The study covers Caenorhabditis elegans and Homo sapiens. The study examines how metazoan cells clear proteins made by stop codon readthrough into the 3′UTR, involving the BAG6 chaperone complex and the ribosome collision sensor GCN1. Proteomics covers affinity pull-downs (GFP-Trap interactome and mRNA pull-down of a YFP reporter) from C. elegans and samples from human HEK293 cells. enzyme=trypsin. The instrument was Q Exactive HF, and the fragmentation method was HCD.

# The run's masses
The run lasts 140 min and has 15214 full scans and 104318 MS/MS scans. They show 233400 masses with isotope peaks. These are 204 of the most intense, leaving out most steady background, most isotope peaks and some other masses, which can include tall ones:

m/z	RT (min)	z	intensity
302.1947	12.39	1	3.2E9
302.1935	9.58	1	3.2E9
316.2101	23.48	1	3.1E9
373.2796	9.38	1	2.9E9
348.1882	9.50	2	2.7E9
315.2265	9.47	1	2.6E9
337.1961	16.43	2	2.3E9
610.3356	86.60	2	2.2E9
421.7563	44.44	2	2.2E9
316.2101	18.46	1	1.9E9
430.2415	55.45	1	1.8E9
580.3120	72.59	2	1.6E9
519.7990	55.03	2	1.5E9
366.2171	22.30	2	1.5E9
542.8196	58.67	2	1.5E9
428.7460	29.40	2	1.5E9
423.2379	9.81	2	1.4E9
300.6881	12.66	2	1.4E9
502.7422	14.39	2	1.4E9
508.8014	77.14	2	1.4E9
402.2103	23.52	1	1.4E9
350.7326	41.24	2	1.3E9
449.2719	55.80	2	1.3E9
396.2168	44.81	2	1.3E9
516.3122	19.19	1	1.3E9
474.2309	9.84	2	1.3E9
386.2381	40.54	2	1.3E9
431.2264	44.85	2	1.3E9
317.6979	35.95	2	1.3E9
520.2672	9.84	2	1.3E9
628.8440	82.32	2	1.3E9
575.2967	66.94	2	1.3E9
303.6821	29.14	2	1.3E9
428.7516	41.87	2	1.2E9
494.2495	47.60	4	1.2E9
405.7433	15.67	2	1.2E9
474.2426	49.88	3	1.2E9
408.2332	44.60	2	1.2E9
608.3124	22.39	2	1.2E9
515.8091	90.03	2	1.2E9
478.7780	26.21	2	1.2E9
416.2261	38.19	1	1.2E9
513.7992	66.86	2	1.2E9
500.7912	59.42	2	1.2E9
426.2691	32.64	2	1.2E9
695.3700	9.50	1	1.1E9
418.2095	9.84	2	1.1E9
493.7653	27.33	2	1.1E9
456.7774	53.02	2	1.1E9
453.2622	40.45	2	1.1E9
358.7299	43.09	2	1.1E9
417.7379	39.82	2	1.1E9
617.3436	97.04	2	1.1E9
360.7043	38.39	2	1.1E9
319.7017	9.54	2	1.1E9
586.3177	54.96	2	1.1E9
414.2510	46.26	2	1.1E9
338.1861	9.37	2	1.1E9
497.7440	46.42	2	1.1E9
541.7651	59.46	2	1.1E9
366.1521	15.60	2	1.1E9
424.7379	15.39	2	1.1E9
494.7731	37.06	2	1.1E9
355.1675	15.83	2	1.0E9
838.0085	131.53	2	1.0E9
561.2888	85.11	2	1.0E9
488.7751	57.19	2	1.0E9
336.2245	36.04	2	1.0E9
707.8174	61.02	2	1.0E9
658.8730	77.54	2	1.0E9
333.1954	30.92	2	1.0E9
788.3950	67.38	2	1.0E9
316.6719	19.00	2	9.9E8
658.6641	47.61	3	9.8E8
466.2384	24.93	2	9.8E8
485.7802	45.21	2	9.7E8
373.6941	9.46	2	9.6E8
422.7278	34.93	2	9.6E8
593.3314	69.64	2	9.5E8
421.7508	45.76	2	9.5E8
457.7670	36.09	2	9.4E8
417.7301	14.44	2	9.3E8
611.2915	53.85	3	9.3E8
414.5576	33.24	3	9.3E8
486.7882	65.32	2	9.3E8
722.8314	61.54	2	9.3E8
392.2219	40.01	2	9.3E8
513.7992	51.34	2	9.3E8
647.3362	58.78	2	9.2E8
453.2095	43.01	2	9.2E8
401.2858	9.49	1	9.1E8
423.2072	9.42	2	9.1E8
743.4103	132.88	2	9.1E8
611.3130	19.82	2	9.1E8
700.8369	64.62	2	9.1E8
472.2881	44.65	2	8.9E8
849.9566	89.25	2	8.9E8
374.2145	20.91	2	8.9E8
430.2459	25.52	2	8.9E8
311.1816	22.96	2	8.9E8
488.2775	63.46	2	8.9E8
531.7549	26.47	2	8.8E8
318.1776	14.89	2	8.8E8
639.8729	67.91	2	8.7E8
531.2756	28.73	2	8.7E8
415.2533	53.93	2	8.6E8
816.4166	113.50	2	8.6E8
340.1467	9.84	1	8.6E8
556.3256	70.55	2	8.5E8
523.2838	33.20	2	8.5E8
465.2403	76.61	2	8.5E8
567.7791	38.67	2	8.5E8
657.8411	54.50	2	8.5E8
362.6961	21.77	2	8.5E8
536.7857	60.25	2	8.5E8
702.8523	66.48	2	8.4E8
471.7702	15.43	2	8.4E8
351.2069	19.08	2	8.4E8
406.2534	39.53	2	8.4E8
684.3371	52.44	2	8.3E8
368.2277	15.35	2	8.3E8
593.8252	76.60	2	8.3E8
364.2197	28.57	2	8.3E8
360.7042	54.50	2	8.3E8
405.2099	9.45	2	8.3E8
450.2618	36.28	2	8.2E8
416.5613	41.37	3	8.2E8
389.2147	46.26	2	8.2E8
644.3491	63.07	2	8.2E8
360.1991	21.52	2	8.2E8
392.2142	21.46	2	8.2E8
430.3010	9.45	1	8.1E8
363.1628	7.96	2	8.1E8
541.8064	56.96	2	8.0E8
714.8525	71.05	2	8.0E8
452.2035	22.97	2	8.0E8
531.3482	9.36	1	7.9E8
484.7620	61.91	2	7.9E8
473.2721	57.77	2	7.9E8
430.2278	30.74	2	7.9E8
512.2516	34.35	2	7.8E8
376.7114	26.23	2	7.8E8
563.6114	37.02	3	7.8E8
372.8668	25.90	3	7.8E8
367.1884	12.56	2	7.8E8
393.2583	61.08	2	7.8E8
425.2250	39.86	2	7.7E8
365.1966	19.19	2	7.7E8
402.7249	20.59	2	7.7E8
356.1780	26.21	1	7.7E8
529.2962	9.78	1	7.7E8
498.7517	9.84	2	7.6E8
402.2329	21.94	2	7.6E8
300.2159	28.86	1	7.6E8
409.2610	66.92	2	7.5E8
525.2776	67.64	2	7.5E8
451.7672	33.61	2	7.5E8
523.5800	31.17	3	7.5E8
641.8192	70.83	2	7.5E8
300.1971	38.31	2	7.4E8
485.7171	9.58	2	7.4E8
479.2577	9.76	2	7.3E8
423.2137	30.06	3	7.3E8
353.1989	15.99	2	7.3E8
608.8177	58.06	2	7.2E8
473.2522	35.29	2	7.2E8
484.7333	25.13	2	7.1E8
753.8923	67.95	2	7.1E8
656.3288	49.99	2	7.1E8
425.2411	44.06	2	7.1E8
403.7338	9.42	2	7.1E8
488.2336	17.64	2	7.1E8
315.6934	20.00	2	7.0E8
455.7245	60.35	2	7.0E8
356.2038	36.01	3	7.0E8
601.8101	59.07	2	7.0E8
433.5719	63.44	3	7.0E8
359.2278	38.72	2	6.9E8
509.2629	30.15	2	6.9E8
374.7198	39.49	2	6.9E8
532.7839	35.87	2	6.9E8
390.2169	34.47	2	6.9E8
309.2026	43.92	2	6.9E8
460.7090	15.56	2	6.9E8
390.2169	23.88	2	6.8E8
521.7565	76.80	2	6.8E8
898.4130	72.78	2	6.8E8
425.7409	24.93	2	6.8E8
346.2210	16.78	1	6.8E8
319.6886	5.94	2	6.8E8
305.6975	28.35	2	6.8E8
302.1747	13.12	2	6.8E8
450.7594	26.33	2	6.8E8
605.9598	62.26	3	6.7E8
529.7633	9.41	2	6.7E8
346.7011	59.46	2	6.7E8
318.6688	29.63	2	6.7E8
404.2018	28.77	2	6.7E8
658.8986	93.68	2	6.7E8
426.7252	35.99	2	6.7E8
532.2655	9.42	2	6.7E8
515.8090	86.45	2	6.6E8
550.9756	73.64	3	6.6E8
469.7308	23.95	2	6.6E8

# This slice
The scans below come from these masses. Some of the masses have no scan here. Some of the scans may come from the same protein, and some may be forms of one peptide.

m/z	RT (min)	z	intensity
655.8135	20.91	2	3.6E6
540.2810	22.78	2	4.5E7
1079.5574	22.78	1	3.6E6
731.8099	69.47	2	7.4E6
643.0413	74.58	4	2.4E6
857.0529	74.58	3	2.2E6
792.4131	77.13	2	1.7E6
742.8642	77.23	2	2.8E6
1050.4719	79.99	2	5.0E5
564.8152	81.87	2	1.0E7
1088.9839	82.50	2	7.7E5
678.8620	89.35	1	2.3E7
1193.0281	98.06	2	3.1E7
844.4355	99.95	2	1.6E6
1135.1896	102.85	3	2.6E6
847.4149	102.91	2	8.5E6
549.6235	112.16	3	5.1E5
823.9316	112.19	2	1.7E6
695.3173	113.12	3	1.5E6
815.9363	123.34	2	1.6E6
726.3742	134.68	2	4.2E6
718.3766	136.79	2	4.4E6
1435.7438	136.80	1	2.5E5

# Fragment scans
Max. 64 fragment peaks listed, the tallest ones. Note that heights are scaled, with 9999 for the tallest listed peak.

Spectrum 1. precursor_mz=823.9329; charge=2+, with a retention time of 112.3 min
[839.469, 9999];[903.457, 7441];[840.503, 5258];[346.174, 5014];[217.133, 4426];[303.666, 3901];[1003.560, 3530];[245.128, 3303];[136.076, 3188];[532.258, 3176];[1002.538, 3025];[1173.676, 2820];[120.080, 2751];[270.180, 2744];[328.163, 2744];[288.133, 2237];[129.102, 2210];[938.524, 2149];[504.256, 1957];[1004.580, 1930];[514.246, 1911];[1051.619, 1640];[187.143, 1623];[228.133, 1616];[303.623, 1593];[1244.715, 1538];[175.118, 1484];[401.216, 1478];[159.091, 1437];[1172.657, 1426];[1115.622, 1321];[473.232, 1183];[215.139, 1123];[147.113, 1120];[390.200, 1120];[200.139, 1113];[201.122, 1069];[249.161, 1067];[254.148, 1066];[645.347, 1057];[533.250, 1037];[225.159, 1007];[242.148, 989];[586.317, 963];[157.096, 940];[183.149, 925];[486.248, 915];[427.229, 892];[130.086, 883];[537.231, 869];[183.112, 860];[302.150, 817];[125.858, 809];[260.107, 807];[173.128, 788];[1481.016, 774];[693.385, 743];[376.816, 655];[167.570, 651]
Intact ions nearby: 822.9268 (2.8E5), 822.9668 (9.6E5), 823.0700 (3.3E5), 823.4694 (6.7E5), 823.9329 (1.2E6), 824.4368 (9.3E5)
Annotation: {"y9-CH4SO": 839.469, "y9": 903.457, "b3": 346.174, "a2": 217.133, "b2": 245.128, "b4": 532.258, "y10": 1002.538, "imm F": 120.080, "GVL internal": 270.180, "b3-H2O": 328.163, "y1-H2O": 129.102, "b4-H2O": 514.246, "y11-CH4SO": 1051.619, "imm W": 159.091, "y11": 1115.622, "y1": 147.113, "y4": 390.200, "VPG internal": 254.148, "b5": 645.347, "y6-CH4SO": 586.317, "y1-NH3": 130.086, "y5": 537.231}
Proposed peptide: PFTWIVPGVLM(ox)GGEK (almost certain)

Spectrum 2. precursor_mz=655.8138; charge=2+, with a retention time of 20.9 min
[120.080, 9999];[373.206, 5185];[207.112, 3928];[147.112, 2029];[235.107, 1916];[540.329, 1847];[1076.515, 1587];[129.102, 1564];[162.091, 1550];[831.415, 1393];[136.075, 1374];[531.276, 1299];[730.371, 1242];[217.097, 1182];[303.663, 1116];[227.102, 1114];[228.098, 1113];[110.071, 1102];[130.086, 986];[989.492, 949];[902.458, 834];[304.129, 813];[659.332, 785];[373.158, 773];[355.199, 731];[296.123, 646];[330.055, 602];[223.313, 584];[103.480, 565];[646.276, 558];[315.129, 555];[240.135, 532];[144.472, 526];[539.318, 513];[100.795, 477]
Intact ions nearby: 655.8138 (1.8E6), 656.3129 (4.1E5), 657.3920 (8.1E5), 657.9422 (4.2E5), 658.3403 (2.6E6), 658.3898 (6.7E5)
Annotation: {"imm F": 120.080, "y3": 373.206, "a2": 207.112, "y1": 147.112, "b2": 235.107, "y11": 1076.515, "y1-H2O": 129.102, "y8": 831.415, "y5": 531.276, "y7": 730.371, "b2-H2O": 217.097, "PE internal": 227.102, "y1-NH3": 130.086, "y10": 989.492, "y9": 902.458, "b3-H2O": 304.129, "y6": 659.332, "y3-H2O": 355.199}
Proposed peptide: FSSSATAQGTPEK (almost certain)

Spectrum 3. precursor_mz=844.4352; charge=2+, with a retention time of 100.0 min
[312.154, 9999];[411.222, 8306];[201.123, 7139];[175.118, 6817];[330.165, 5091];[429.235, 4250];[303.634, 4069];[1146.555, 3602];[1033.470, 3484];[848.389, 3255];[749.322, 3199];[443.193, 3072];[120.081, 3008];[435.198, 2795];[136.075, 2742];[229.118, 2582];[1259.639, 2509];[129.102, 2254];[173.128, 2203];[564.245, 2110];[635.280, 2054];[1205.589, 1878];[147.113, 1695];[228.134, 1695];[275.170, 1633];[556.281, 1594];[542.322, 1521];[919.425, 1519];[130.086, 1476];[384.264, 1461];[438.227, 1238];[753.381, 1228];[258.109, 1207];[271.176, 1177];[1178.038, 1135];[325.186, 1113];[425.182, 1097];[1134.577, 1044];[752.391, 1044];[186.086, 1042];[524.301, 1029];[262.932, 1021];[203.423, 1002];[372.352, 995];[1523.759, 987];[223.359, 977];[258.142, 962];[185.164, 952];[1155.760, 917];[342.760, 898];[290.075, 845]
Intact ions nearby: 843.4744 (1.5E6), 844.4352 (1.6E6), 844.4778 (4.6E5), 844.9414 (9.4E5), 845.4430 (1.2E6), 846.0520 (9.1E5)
Annotation: {"b3-H2O": 312.154, "b4-H2O": 411.222, "a2": 201.123, "b3": 330.165, "b4": 429.235, "y10": 1146.555, "y9": 1033.470, "y7": 848.389, "y6": 749.322, "y3": 435.198, "b2": 229.118, "y11": 1259.639, "y1-H2O": 129.102, "y4": 564.245, "y5": 635.280, "y1": 147.113, "LN internal": 228.134, "y2": 275.170, "b5": 542.322, "y8": 919.425, "y1-NH3": 130.086, "NA internal": 186.086, "b5-H2O": 524.301, "b14-H2O": 1523.759, "y2-NH3": 258.142}
Proposed peptide: DITVILNAVNAEC(cam)QK (almost certain)

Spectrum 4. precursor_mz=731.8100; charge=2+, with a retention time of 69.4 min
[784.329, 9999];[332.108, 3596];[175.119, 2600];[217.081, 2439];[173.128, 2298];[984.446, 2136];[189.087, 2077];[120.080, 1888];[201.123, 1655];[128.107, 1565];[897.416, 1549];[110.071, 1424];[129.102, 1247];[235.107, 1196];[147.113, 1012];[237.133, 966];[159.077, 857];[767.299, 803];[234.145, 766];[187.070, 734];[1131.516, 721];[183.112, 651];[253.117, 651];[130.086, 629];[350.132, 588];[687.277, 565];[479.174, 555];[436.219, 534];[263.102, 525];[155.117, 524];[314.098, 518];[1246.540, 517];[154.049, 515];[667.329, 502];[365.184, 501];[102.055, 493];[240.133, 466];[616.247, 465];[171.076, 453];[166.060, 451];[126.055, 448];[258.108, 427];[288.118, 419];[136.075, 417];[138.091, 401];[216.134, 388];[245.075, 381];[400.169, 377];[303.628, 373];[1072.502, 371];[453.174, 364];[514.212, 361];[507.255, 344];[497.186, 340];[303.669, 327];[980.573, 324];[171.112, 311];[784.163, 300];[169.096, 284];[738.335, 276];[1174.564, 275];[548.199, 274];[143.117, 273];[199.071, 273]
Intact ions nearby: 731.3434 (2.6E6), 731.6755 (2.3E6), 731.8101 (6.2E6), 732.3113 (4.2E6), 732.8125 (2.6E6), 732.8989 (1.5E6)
Annotation: {"b3": 332.108, "b2": 217.081, "a2": 189.087, "y2-NH3": 201.123, "imm H": 110.071, "y1-H2O": 129.102, "y1": 147.113, "y11": 1131.516, "y1-NH3": 130.086, "b3-H2O": 314.098, "y12": 1246.540, "y3": 365.184, "imm E": 102.055, "b2-H2O": 199.071}
Proposed peptide: SEDSGHGADIEM(ox)AK (about even)

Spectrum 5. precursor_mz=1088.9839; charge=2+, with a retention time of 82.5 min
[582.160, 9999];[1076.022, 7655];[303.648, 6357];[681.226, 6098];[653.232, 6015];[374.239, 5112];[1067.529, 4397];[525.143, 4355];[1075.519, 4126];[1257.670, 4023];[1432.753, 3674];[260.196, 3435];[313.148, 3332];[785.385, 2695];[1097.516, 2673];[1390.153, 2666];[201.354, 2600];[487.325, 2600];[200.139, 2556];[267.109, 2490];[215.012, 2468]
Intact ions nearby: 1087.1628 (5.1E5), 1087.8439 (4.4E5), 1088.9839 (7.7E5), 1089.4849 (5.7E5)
Annotation: {"b5": 582.160, "b6": 681.226, "a6": 653.232, "y3": 374.239, "b4": 525.143, "y2": 260.196, "y4": 487.325}
Proposed peptide: C(pyrocam)EHDGVM(ox)TGANGEVSFINIK (less likely)

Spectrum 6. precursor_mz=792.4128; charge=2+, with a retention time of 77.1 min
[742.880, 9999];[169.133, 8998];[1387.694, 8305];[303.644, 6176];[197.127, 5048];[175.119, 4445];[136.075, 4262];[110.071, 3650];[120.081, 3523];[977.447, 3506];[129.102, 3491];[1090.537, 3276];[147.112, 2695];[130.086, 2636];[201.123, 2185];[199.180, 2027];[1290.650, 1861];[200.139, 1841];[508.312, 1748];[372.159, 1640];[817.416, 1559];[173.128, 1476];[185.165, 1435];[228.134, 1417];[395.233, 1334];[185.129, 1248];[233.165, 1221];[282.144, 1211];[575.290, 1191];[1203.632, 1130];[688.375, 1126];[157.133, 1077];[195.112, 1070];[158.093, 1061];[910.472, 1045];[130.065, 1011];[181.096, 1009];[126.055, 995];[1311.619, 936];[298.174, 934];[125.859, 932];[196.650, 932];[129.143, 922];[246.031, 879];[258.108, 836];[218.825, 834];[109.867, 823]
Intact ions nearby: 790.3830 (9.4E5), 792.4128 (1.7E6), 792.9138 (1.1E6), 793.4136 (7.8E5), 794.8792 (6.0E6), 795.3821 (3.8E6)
Annotation: {"y13++": 742.880, "a2": 169.133, "y12": 1387.694, "b2": 197.127, "y1": 175.119, "y8": 977.447, "y9": 1090.537, "SL internal": 201.123, "y11": 1290.650, "IN-CO internal": 200.139, "PPSLL internal": 508.312, "y7": 817.416, "SL-CO internal": 173.128, "IN internal": 228.134, "PPS internal": 282.144, "y5": 575.290, "y6": 688.375, "PP internal": 195.112, "y1-NH3": 158.093, "PSL internal": 298.174}
Proposed peptide: VPPSLLC(cam)EINTNAR (almost certain)

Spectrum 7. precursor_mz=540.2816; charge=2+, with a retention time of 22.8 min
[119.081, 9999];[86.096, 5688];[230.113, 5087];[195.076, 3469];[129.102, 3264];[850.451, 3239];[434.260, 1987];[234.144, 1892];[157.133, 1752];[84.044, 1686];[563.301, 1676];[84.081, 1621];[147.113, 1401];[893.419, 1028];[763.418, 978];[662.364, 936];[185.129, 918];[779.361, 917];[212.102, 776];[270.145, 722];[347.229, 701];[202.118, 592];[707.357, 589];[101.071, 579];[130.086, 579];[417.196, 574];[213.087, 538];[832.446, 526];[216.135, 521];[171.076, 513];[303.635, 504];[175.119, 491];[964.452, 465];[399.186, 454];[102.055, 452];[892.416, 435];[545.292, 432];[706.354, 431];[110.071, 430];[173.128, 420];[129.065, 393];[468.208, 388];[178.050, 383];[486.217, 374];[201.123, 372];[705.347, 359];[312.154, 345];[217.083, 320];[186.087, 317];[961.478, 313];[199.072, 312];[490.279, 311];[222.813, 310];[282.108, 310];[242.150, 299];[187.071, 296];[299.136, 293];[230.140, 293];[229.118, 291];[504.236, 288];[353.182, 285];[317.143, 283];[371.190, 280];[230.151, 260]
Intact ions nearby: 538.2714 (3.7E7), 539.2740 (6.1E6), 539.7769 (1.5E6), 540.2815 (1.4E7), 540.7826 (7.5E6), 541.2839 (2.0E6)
Annotation: {"imm L/I": 86.096, "b2": 230.113, "y1-H2O": 129.102, "y8": 850.451, "y4": 434.260, "y2": 234.144, "imm E-H2O": 84.044, "y5": 563.301, "imm K-NH3": 84.081, "y1": 147.113, "y7": 763.418, "y6": 662.364, "b2-H2O": 212.102, "y3": 347.229, "a2": 202.118, "imm Q": 101.071, "y1-NH3": 130.086, "STVE internal": 417.196, "b2-NH3": 213.087, "y8-H2O": 832.446, "y2-H2O": 216.135, "imm E": 102.055, "y5-H2O": 545.292, "TV-CO internal": 173.128, "TV internal": 201.123, "ES internal": 217.083, "y9-NH3": 961.478, "ES-H2O internal": 199.072, "b3-H2O": 299.136, "VE internal": 229.118, "b3": 317.143}
Proposed peptide: TQSTVESLSK (almost certain)

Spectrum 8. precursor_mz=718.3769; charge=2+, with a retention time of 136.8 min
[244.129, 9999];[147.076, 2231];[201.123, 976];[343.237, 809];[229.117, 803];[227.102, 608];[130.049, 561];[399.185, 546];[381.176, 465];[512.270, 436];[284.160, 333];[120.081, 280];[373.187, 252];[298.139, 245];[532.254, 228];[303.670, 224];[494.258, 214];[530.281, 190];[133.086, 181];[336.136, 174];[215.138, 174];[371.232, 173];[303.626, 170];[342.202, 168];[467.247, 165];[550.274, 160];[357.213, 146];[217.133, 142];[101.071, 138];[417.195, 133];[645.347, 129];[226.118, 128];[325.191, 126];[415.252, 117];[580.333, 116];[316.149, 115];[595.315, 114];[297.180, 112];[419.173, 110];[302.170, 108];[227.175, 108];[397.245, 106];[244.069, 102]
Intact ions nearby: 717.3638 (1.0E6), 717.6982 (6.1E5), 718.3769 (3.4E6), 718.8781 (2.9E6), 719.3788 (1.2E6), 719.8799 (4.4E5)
Annotation: {"y2": 244.129, "y1": 147.076, "a2": 201.123, "b2": 229.117, "y2-NH3": 227.102, "y1-NH3": 130.049, "b4-H2O": 399.185, "b5-H2O": 512.270, "LST-H2O internal": 284.160, "imm F": 120.081, "b3-H2O": 298.139, "b5": 530.281, "MFG internal": 336.136, "TL internal": 215.138, "y3": 357.213, "imm Q": 101.071, "b4": 417.195, "y2-H2O": 226.118, "LSTL internal": 415.252, "b3": 316.149, "LST internal": 302.170, "LL internal": 227.175}
Proposed peptide: DLSTLLTMFGLPQ (almost certain)

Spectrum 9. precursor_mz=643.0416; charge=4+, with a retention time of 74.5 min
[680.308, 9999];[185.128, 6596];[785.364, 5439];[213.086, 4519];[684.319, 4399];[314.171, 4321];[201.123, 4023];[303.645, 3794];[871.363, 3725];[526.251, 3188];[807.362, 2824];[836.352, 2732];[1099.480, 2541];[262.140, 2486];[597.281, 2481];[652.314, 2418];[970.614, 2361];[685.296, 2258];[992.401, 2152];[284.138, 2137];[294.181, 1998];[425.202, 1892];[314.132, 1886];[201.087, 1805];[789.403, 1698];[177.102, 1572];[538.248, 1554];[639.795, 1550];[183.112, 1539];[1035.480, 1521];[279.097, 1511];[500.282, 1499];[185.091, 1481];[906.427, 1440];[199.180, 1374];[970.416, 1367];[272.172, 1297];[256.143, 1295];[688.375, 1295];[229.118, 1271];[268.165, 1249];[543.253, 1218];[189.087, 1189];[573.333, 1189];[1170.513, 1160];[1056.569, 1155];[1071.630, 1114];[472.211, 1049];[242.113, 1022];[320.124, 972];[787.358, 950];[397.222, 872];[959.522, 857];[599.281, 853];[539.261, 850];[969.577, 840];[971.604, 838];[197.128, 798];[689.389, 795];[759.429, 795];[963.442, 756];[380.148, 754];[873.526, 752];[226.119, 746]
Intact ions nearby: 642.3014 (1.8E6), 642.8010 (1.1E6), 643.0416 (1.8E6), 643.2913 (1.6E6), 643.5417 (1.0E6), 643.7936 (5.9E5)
Annotation: {"b6": 680.308, "y7": 785.364, "y6": 684.319, "y4": 526.251, "b14++": 836.352, "y2": 262.140, "y5": 597.281, "a6": 652.314, "y3": 425.202, "b11++": 639.795, "b5": 543.253, "b4": 472.211, "PWL internal": 397.222, "PWLSD internal": 599.281, "b8": 963.442}
Proposed peptide: RDAEAHPWLSDYDDLTSATYDK (almost certain)

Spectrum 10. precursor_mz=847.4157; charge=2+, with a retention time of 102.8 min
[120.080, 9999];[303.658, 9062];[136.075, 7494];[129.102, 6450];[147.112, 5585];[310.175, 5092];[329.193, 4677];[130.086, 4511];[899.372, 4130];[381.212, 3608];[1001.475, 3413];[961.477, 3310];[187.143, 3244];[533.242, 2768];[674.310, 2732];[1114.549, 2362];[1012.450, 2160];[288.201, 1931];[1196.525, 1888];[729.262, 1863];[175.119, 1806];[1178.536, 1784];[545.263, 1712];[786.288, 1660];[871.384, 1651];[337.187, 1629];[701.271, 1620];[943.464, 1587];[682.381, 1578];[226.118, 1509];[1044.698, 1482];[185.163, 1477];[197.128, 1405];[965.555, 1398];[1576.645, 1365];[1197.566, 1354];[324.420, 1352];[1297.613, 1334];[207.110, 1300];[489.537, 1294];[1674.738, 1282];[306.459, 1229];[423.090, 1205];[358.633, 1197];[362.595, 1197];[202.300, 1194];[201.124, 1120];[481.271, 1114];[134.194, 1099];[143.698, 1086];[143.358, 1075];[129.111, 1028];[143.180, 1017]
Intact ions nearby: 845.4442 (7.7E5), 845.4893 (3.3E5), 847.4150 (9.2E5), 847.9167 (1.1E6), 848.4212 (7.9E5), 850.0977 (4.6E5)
Annotation: {"imm F": 120.080, "imm Y": 136.075, "y1-H2O": 129.102, "y1": 147.112, "y2": 310.175, "y1-NH3": 130.086, "b8": 899.372, "y3": 381.212, "b9": 1012.450, "b11-H2O": 1196.525, "b6": 729.262, "b7": 786.288, "a6": 701.271, "y6": 682.381, "y9": 965.555}
Proposed peptide: C(pyrocam)VFSDHGLLTTVAYK (more likely than not)

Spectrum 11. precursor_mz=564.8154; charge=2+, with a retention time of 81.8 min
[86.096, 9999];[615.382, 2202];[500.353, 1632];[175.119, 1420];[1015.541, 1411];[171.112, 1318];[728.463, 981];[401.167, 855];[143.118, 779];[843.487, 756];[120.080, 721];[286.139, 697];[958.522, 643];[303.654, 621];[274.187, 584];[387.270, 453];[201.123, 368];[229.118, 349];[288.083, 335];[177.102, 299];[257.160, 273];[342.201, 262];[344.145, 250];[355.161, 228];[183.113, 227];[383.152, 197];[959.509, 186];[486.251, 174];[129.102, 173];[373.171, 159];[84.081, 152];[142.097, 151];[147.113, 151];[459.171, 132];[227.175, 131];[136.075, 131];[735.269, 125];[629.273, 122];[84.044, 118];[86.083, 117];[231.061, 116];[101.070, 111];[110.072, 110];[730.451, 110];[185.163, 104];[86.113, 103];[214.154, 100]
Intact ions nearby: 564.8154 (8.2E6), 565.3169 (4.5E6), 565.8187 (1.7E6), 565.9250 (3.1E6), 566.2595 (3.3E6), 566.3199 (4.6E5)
Annotation: {"imm L/I": 86.096, "y5": 615.382, "y4": 500.353, "y1": 175.119, "y9": 1015.541, "b2": 171.112, "y6": 728.463, "b4": 401.167, "a2": 143.118, "y7": 843.487, "b3": 286.139, "y8": 958.522, "y2": 274.187, "y3": 387.270, "DI-CO internal": 201.123, "DI internal": 229.118, "GDD internal": 288.083, "y2-NH3": 257.160, "IDL internal": 342.201, "DDI internal": 344.145, "b4-H2O": 383.152, "a4": 373.171, "DDID internal": 459.171, "LI internal": 227.175, "b6": 629.273, "DD internal": 231.061}
Proposed peptide: LGDDIDLIVR (almost certain)

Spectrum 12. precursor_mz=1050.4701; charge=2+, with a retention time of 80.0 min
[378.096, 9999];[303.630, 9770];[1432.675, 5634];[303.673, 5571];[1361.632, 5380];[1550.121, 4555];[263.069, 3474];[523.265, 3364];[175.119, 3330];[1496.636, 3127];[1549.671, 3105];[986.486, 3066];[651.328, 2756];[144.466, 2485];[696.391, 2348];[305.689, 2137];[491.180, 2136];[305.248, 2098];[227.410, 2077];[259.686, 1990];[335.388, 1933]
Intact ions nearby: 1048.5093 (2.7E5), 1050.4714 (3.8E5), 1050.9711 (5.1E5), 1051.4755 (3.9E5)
Annotation: {"b3": 378.096, "y12-CH4SO": 1432.675, "b2": 263.069, "y4": 523.265, "y1": 175.119, "y5": 651.328, "b4": 491.180}
Proposed peptide: M(ox)DDLLAEM(ox)QQIEQSNFR (highly likely)

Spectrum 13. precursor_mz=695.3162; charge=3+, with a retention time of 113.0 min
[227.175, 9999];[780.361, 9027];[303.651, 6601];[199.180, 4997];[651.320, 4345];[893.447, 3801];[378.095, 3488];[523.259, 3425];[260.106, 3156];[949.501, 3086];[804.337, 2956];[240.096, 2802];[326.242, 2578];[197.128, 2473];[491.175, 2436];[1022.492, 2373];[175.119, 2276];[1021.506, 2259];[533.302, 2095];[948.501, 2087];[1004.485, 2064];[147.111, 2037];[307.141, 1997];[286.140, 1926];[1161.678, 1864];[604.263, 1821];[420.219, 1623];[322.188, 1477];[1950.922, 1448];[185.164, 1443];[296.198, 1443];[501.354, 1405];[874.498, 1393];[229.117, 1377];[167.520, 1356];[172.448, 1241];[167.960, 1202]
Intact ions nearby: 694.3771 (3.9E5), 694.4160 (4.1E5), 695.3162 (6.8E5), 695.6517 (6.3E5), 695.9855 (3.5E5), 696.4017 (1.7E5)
Relative to scan 12, the neutral mass is about 16.00 Da lighter. The peaks in common include that scan's b3, b4, y1, y4 and y5.
Annotation: {"y6": 780.361, "y5": 651.320, "y7": 893.447, "b3": 378.095, "y4": 523.259, "b7": 804.337, "b4": 491.175, "y1": 175.119, "y8": 1021.506, "y8-NH3": 1004.485, "b5": 604.263, "y2": 322.188}
Proposed peptide: M(ox)DDLLAEMQQIEQSNFR (almost certain)

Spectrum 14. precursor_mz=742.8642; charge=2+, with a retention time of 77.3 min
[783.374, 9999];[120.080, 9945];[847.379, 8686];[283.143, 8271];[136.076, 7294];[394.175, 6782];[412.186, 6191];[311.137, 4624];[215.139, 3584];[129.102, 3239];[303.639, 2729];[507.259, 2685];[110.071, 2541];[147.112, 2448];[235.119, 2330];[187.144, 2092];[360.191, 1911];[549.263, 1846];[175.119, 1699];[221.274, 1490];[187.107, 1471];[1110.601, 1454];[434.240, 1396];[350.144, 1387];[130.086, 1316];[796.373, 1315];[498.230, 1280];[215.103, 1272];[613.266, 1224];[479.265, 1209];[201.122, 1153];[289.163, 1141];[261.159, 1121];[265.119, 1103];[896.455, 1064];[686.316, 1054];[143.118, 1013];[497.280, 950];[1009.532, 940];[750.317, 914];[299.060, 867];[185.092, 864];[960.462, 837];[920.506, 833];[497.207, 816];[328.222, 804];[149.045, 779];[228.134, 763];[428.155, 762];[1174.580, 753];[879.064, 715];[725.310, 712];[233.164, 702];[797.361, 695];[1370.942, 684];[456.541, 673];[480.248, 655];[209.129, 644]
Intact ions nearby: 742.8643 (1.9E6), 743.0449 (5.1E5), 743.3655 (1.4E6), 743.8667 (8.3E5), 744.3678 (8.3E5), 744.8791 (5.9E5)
Annotation: {"y7-CH4SO": 783.374, "imm F": 120.080, "y7": 847.379, "a2": 283.143, "imm Y": 136.076, "b3-H2O": 394.175, "b3": 412.186, "b2": 311.137, "TL internal": 215.139, "y1-H2O": 129.102, "b4-H2O": 507.259, "imm H": 110.071, "y1": 147.112, "PH internal": 235.119, "TL-CO internal": 187.144, "y5-CH4SO": 549.263, "y4-CH4SO": 434.240, "PHD internal": 350.144, "y1-NH3": 130.086, "y4": 498.230, "y5": 613.266, "YT internal": 265.119, "y8-CH4SO": 896.455, "y6": 750.317, "y8": 960.462, "TLI internal": 328.222, "y10": 1174.580}
Proposed peptide: FYTLIPHDFGM(ox)K (almost certain)

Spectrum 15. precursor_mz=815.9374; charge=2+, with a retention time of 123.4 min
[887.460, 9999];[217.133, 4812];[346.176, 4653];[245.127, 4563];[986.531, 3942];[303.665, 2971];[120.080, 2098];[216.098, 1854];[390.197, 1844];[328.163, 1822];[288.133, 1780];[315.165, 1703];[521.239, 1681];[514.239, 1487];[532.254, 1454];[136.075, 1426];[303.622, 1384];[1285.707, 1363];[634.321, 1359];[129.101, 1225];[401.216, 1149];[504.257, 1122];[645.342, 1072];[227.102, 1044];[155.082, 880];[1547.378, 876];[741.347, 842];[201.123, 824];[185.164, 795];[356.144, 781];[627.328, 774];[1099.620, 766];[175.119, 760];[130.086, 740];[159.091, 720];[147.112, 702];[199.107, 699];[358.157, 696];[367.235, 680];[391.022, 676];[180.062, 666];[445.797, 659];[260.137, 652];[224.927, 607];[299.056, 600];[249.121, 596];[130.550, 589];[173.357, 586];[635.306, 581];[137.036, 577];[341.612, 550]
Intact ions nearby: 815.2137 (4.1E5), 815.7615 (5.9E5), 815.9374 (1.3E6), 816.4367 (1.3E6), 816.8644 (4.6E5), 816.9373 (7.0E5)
Relative to scan 1, the neutral mass is about 15.99 Da lighter. Shared peaks include scan 1's b2, b3, b4, b5, y1 and y4. Shifted by that mass: that scan's y5 to 521.239, y9 to 887.460, y10 to 986.531, y11 to 1099.620.
Annotation: {"y9": 887.460, "a2": 217.133, "b3": 346.176, "b2": 245.127, "y10": 986.531, "imm F": 120.080, "y4": 390.197, "b3-H2O": 328.163, "TW internal": 288.133, "y3-H2O": 315.165, "y5": 521.239, "b4-H2O": 514.239, "b4": 532.254, "y12": 1285.707, "y6": 634.321, "y1-H2O": 129.101, "TWI internal": 401.216, "a4": 504.257, "b5": 645.342, "PG internal": 155.082, "b5-H2O": 627.328, "y11": 1099.620, "y1-NH3": 130.086, "imm W": 159.091, "y1": 147.112, "IVPG internal": 367.235, "TW-CO internal": 260.137, "FT internal": 249.121}
Proposed peptide: PFTWIVPGVLMGGEK (almost certain)

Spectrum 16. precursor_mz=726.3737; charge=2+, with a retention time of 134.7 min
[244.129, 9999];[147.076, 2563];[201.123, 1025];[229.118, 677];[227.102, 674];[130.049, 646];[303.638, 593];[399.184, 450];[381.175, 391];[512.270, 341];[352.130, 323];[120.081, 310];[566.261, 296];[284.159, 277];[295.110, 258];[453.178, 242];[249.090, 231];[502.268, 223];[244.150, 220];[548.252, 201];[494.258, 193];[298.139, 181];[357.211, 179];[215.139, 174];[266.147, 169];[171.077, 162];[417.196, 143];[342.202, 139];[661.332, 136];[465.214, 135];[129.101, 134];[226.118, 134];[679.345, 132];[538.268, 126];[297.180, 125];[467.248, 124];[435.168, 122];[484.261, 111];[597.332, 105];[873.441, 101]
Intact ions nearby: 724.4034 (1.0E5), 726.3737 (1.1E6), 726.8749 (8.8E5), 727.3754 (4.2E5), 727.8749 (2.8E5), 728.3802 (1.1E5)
Against scan 8, this peptide measures about 15.99 Da heavier. The peaks in common include scan 8's b2, b4, y1, y2 and y3.
Annotation: {"y2": 244.129, "y1": 147.076, "a2": 201.123, "b2": 229.118, "y2-NH3": 227.102, "y1-NH3": 130.049, "b4-H2O": 399.184, "b5-H2O": 512.270, "M(ox)FG internal": 352.130, "imm F": 120.081, "M(ox)F internal": 295.110, "TM(ox)FG internal": 453.178, "TM(ox) internal": 249.090, "b3-H2O": 298.139, "y3": 357.211, "TL internal": 215.139, "b4": 417.196, "M(ox)FGL internal": 465.214, "y2-H2O": 226.118, "b8-H2O": 873.441}
Proposed peptide: DLSTLLTM(ox)FGLPQ (highly likely)

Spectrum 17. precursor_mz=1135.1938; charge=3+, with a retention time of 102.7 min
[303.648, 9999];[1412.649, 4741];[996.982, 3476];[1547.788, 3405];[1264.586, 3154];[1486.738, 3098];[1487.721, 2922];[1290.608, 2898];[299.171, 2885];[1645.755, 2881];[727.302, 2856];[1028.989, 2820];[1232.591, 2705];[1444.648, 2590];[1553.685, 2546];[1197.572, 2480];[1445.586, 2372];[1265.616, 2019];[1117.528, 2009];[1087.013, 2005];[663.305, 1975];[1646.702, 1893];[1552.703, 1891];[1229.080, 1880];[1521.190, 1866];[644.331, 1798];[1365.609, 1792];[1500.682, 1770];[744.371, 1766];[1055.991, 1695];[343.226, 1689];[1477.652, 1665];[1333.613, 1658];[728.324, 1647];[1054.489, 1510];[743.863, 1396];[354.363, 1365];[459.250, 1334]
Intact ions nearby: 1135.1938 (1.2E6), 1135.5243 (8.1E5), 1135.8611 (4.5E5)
Annotation: {"y25-CH4SO++": 1412.649, "y17-CH4SO++": 996.982, "y21++": 1264.586, "b3": 299.171, "y5": 727.302, "y17++": 1028.989, "y21-CH4SO++": 1232.591, "y25++": 1444.648, "y5-CH4SO": 663.305, "y27++": 1552.703, "y20++": 1229.080, "y23++": 1365.609, "y26-NH3++": 1500.682, "y23-CH4SO++": 1333.613}
Proposed peptide: LANSEGTSDAWVDQFTRPVNTSALDM(ox)EFER isolated at M+1 (about even)

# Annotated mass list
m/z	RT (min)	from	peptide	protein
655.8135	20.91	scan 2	FSSSATAQGTPEK	FAM210A
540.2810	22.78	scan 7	TQSTVESLSK	GK (or a close relative)
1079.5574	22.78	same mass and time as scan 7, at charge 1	TQSTVESLSK	GK (or a close relative)
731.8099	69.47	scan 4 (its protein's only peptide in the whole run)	SEDSGHGADIEM(ox)AK (only a guess)	egg-5, if the peptide is right (rests on one peptide)
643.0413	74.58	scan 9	RDAEAHPWLSDYDDLTSATYDK	PEX5
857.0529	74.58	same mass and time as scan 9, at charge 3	RDAEAHPWLSDYDDLTSATYDK	PEX5
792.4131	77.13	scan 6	VPPSLLC(cam)EINTNAR	PAK1IP1
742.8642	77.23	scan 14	FYTLIPHDFGM(ox)K	PARP1
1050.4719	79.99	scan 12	M(ox)DDLLAEM(ox)QQIEQSNFR	PEX5
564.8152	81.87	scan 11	LGDDIDLIVR	EIF3D
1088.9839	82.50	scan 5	C(pyrocam)EHDGVM(ox)TGANGEVSFINIK (only a guess)	EIF3D, if the peptide is right
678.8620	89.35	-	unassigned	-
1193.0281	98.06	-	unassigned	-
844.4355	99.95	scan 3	DITVILNAVNAEC(cam)QK	DDX31
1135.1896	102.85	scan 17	LANSEGTSDAWVDQFTRPVNTSALDM(ox)EFER isolated at M+1 (uncertain)	a variant or close relative of PEX5, if the peptide is right
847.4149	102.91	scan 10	C(pyrocam)VFSDHGLLTTVAYK (uncertain)	GK (or a close relative), if the peptide is right
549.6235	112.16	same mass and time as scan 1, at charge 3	PFTWIVPGVLM(ox)GGEK	DDX31
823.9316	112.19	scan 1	PFTWIVPGVLM(ox)GGEK	DDX31
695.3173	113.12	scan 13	M(ox)DDLLAEMQQIEQSNFR	PEX5
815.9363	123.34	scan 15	PFTWIVPGVLMGGEK	DDX31
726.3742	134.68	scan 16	DLSTLLTM(ox)FGLPQ	PEX5
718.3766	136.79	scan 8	DLSTLLTMFGLPQ	PEX5
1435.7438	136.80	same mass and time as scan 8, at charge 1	DLSTLLTMFGLPQ	PEX5

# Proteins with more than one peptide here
- Scans 1, 3 and 15: 2 peptides of ATP-dependent DNA helicase DDX31 (DDX31, Q9H8H2, Homo sapiens). These scans cover residues 331-345 and 401-415 of its 851 residues.
- Scans 8, 9, 12, 13 and 16: 3 peptides of Peroxisomal targeting signal 1 receptor (PEX5, P50542, Homo sapiens). These scans cover residues 84-100, 301-322 and 627-639 of its 639 residues. Scan 17 may belong here too.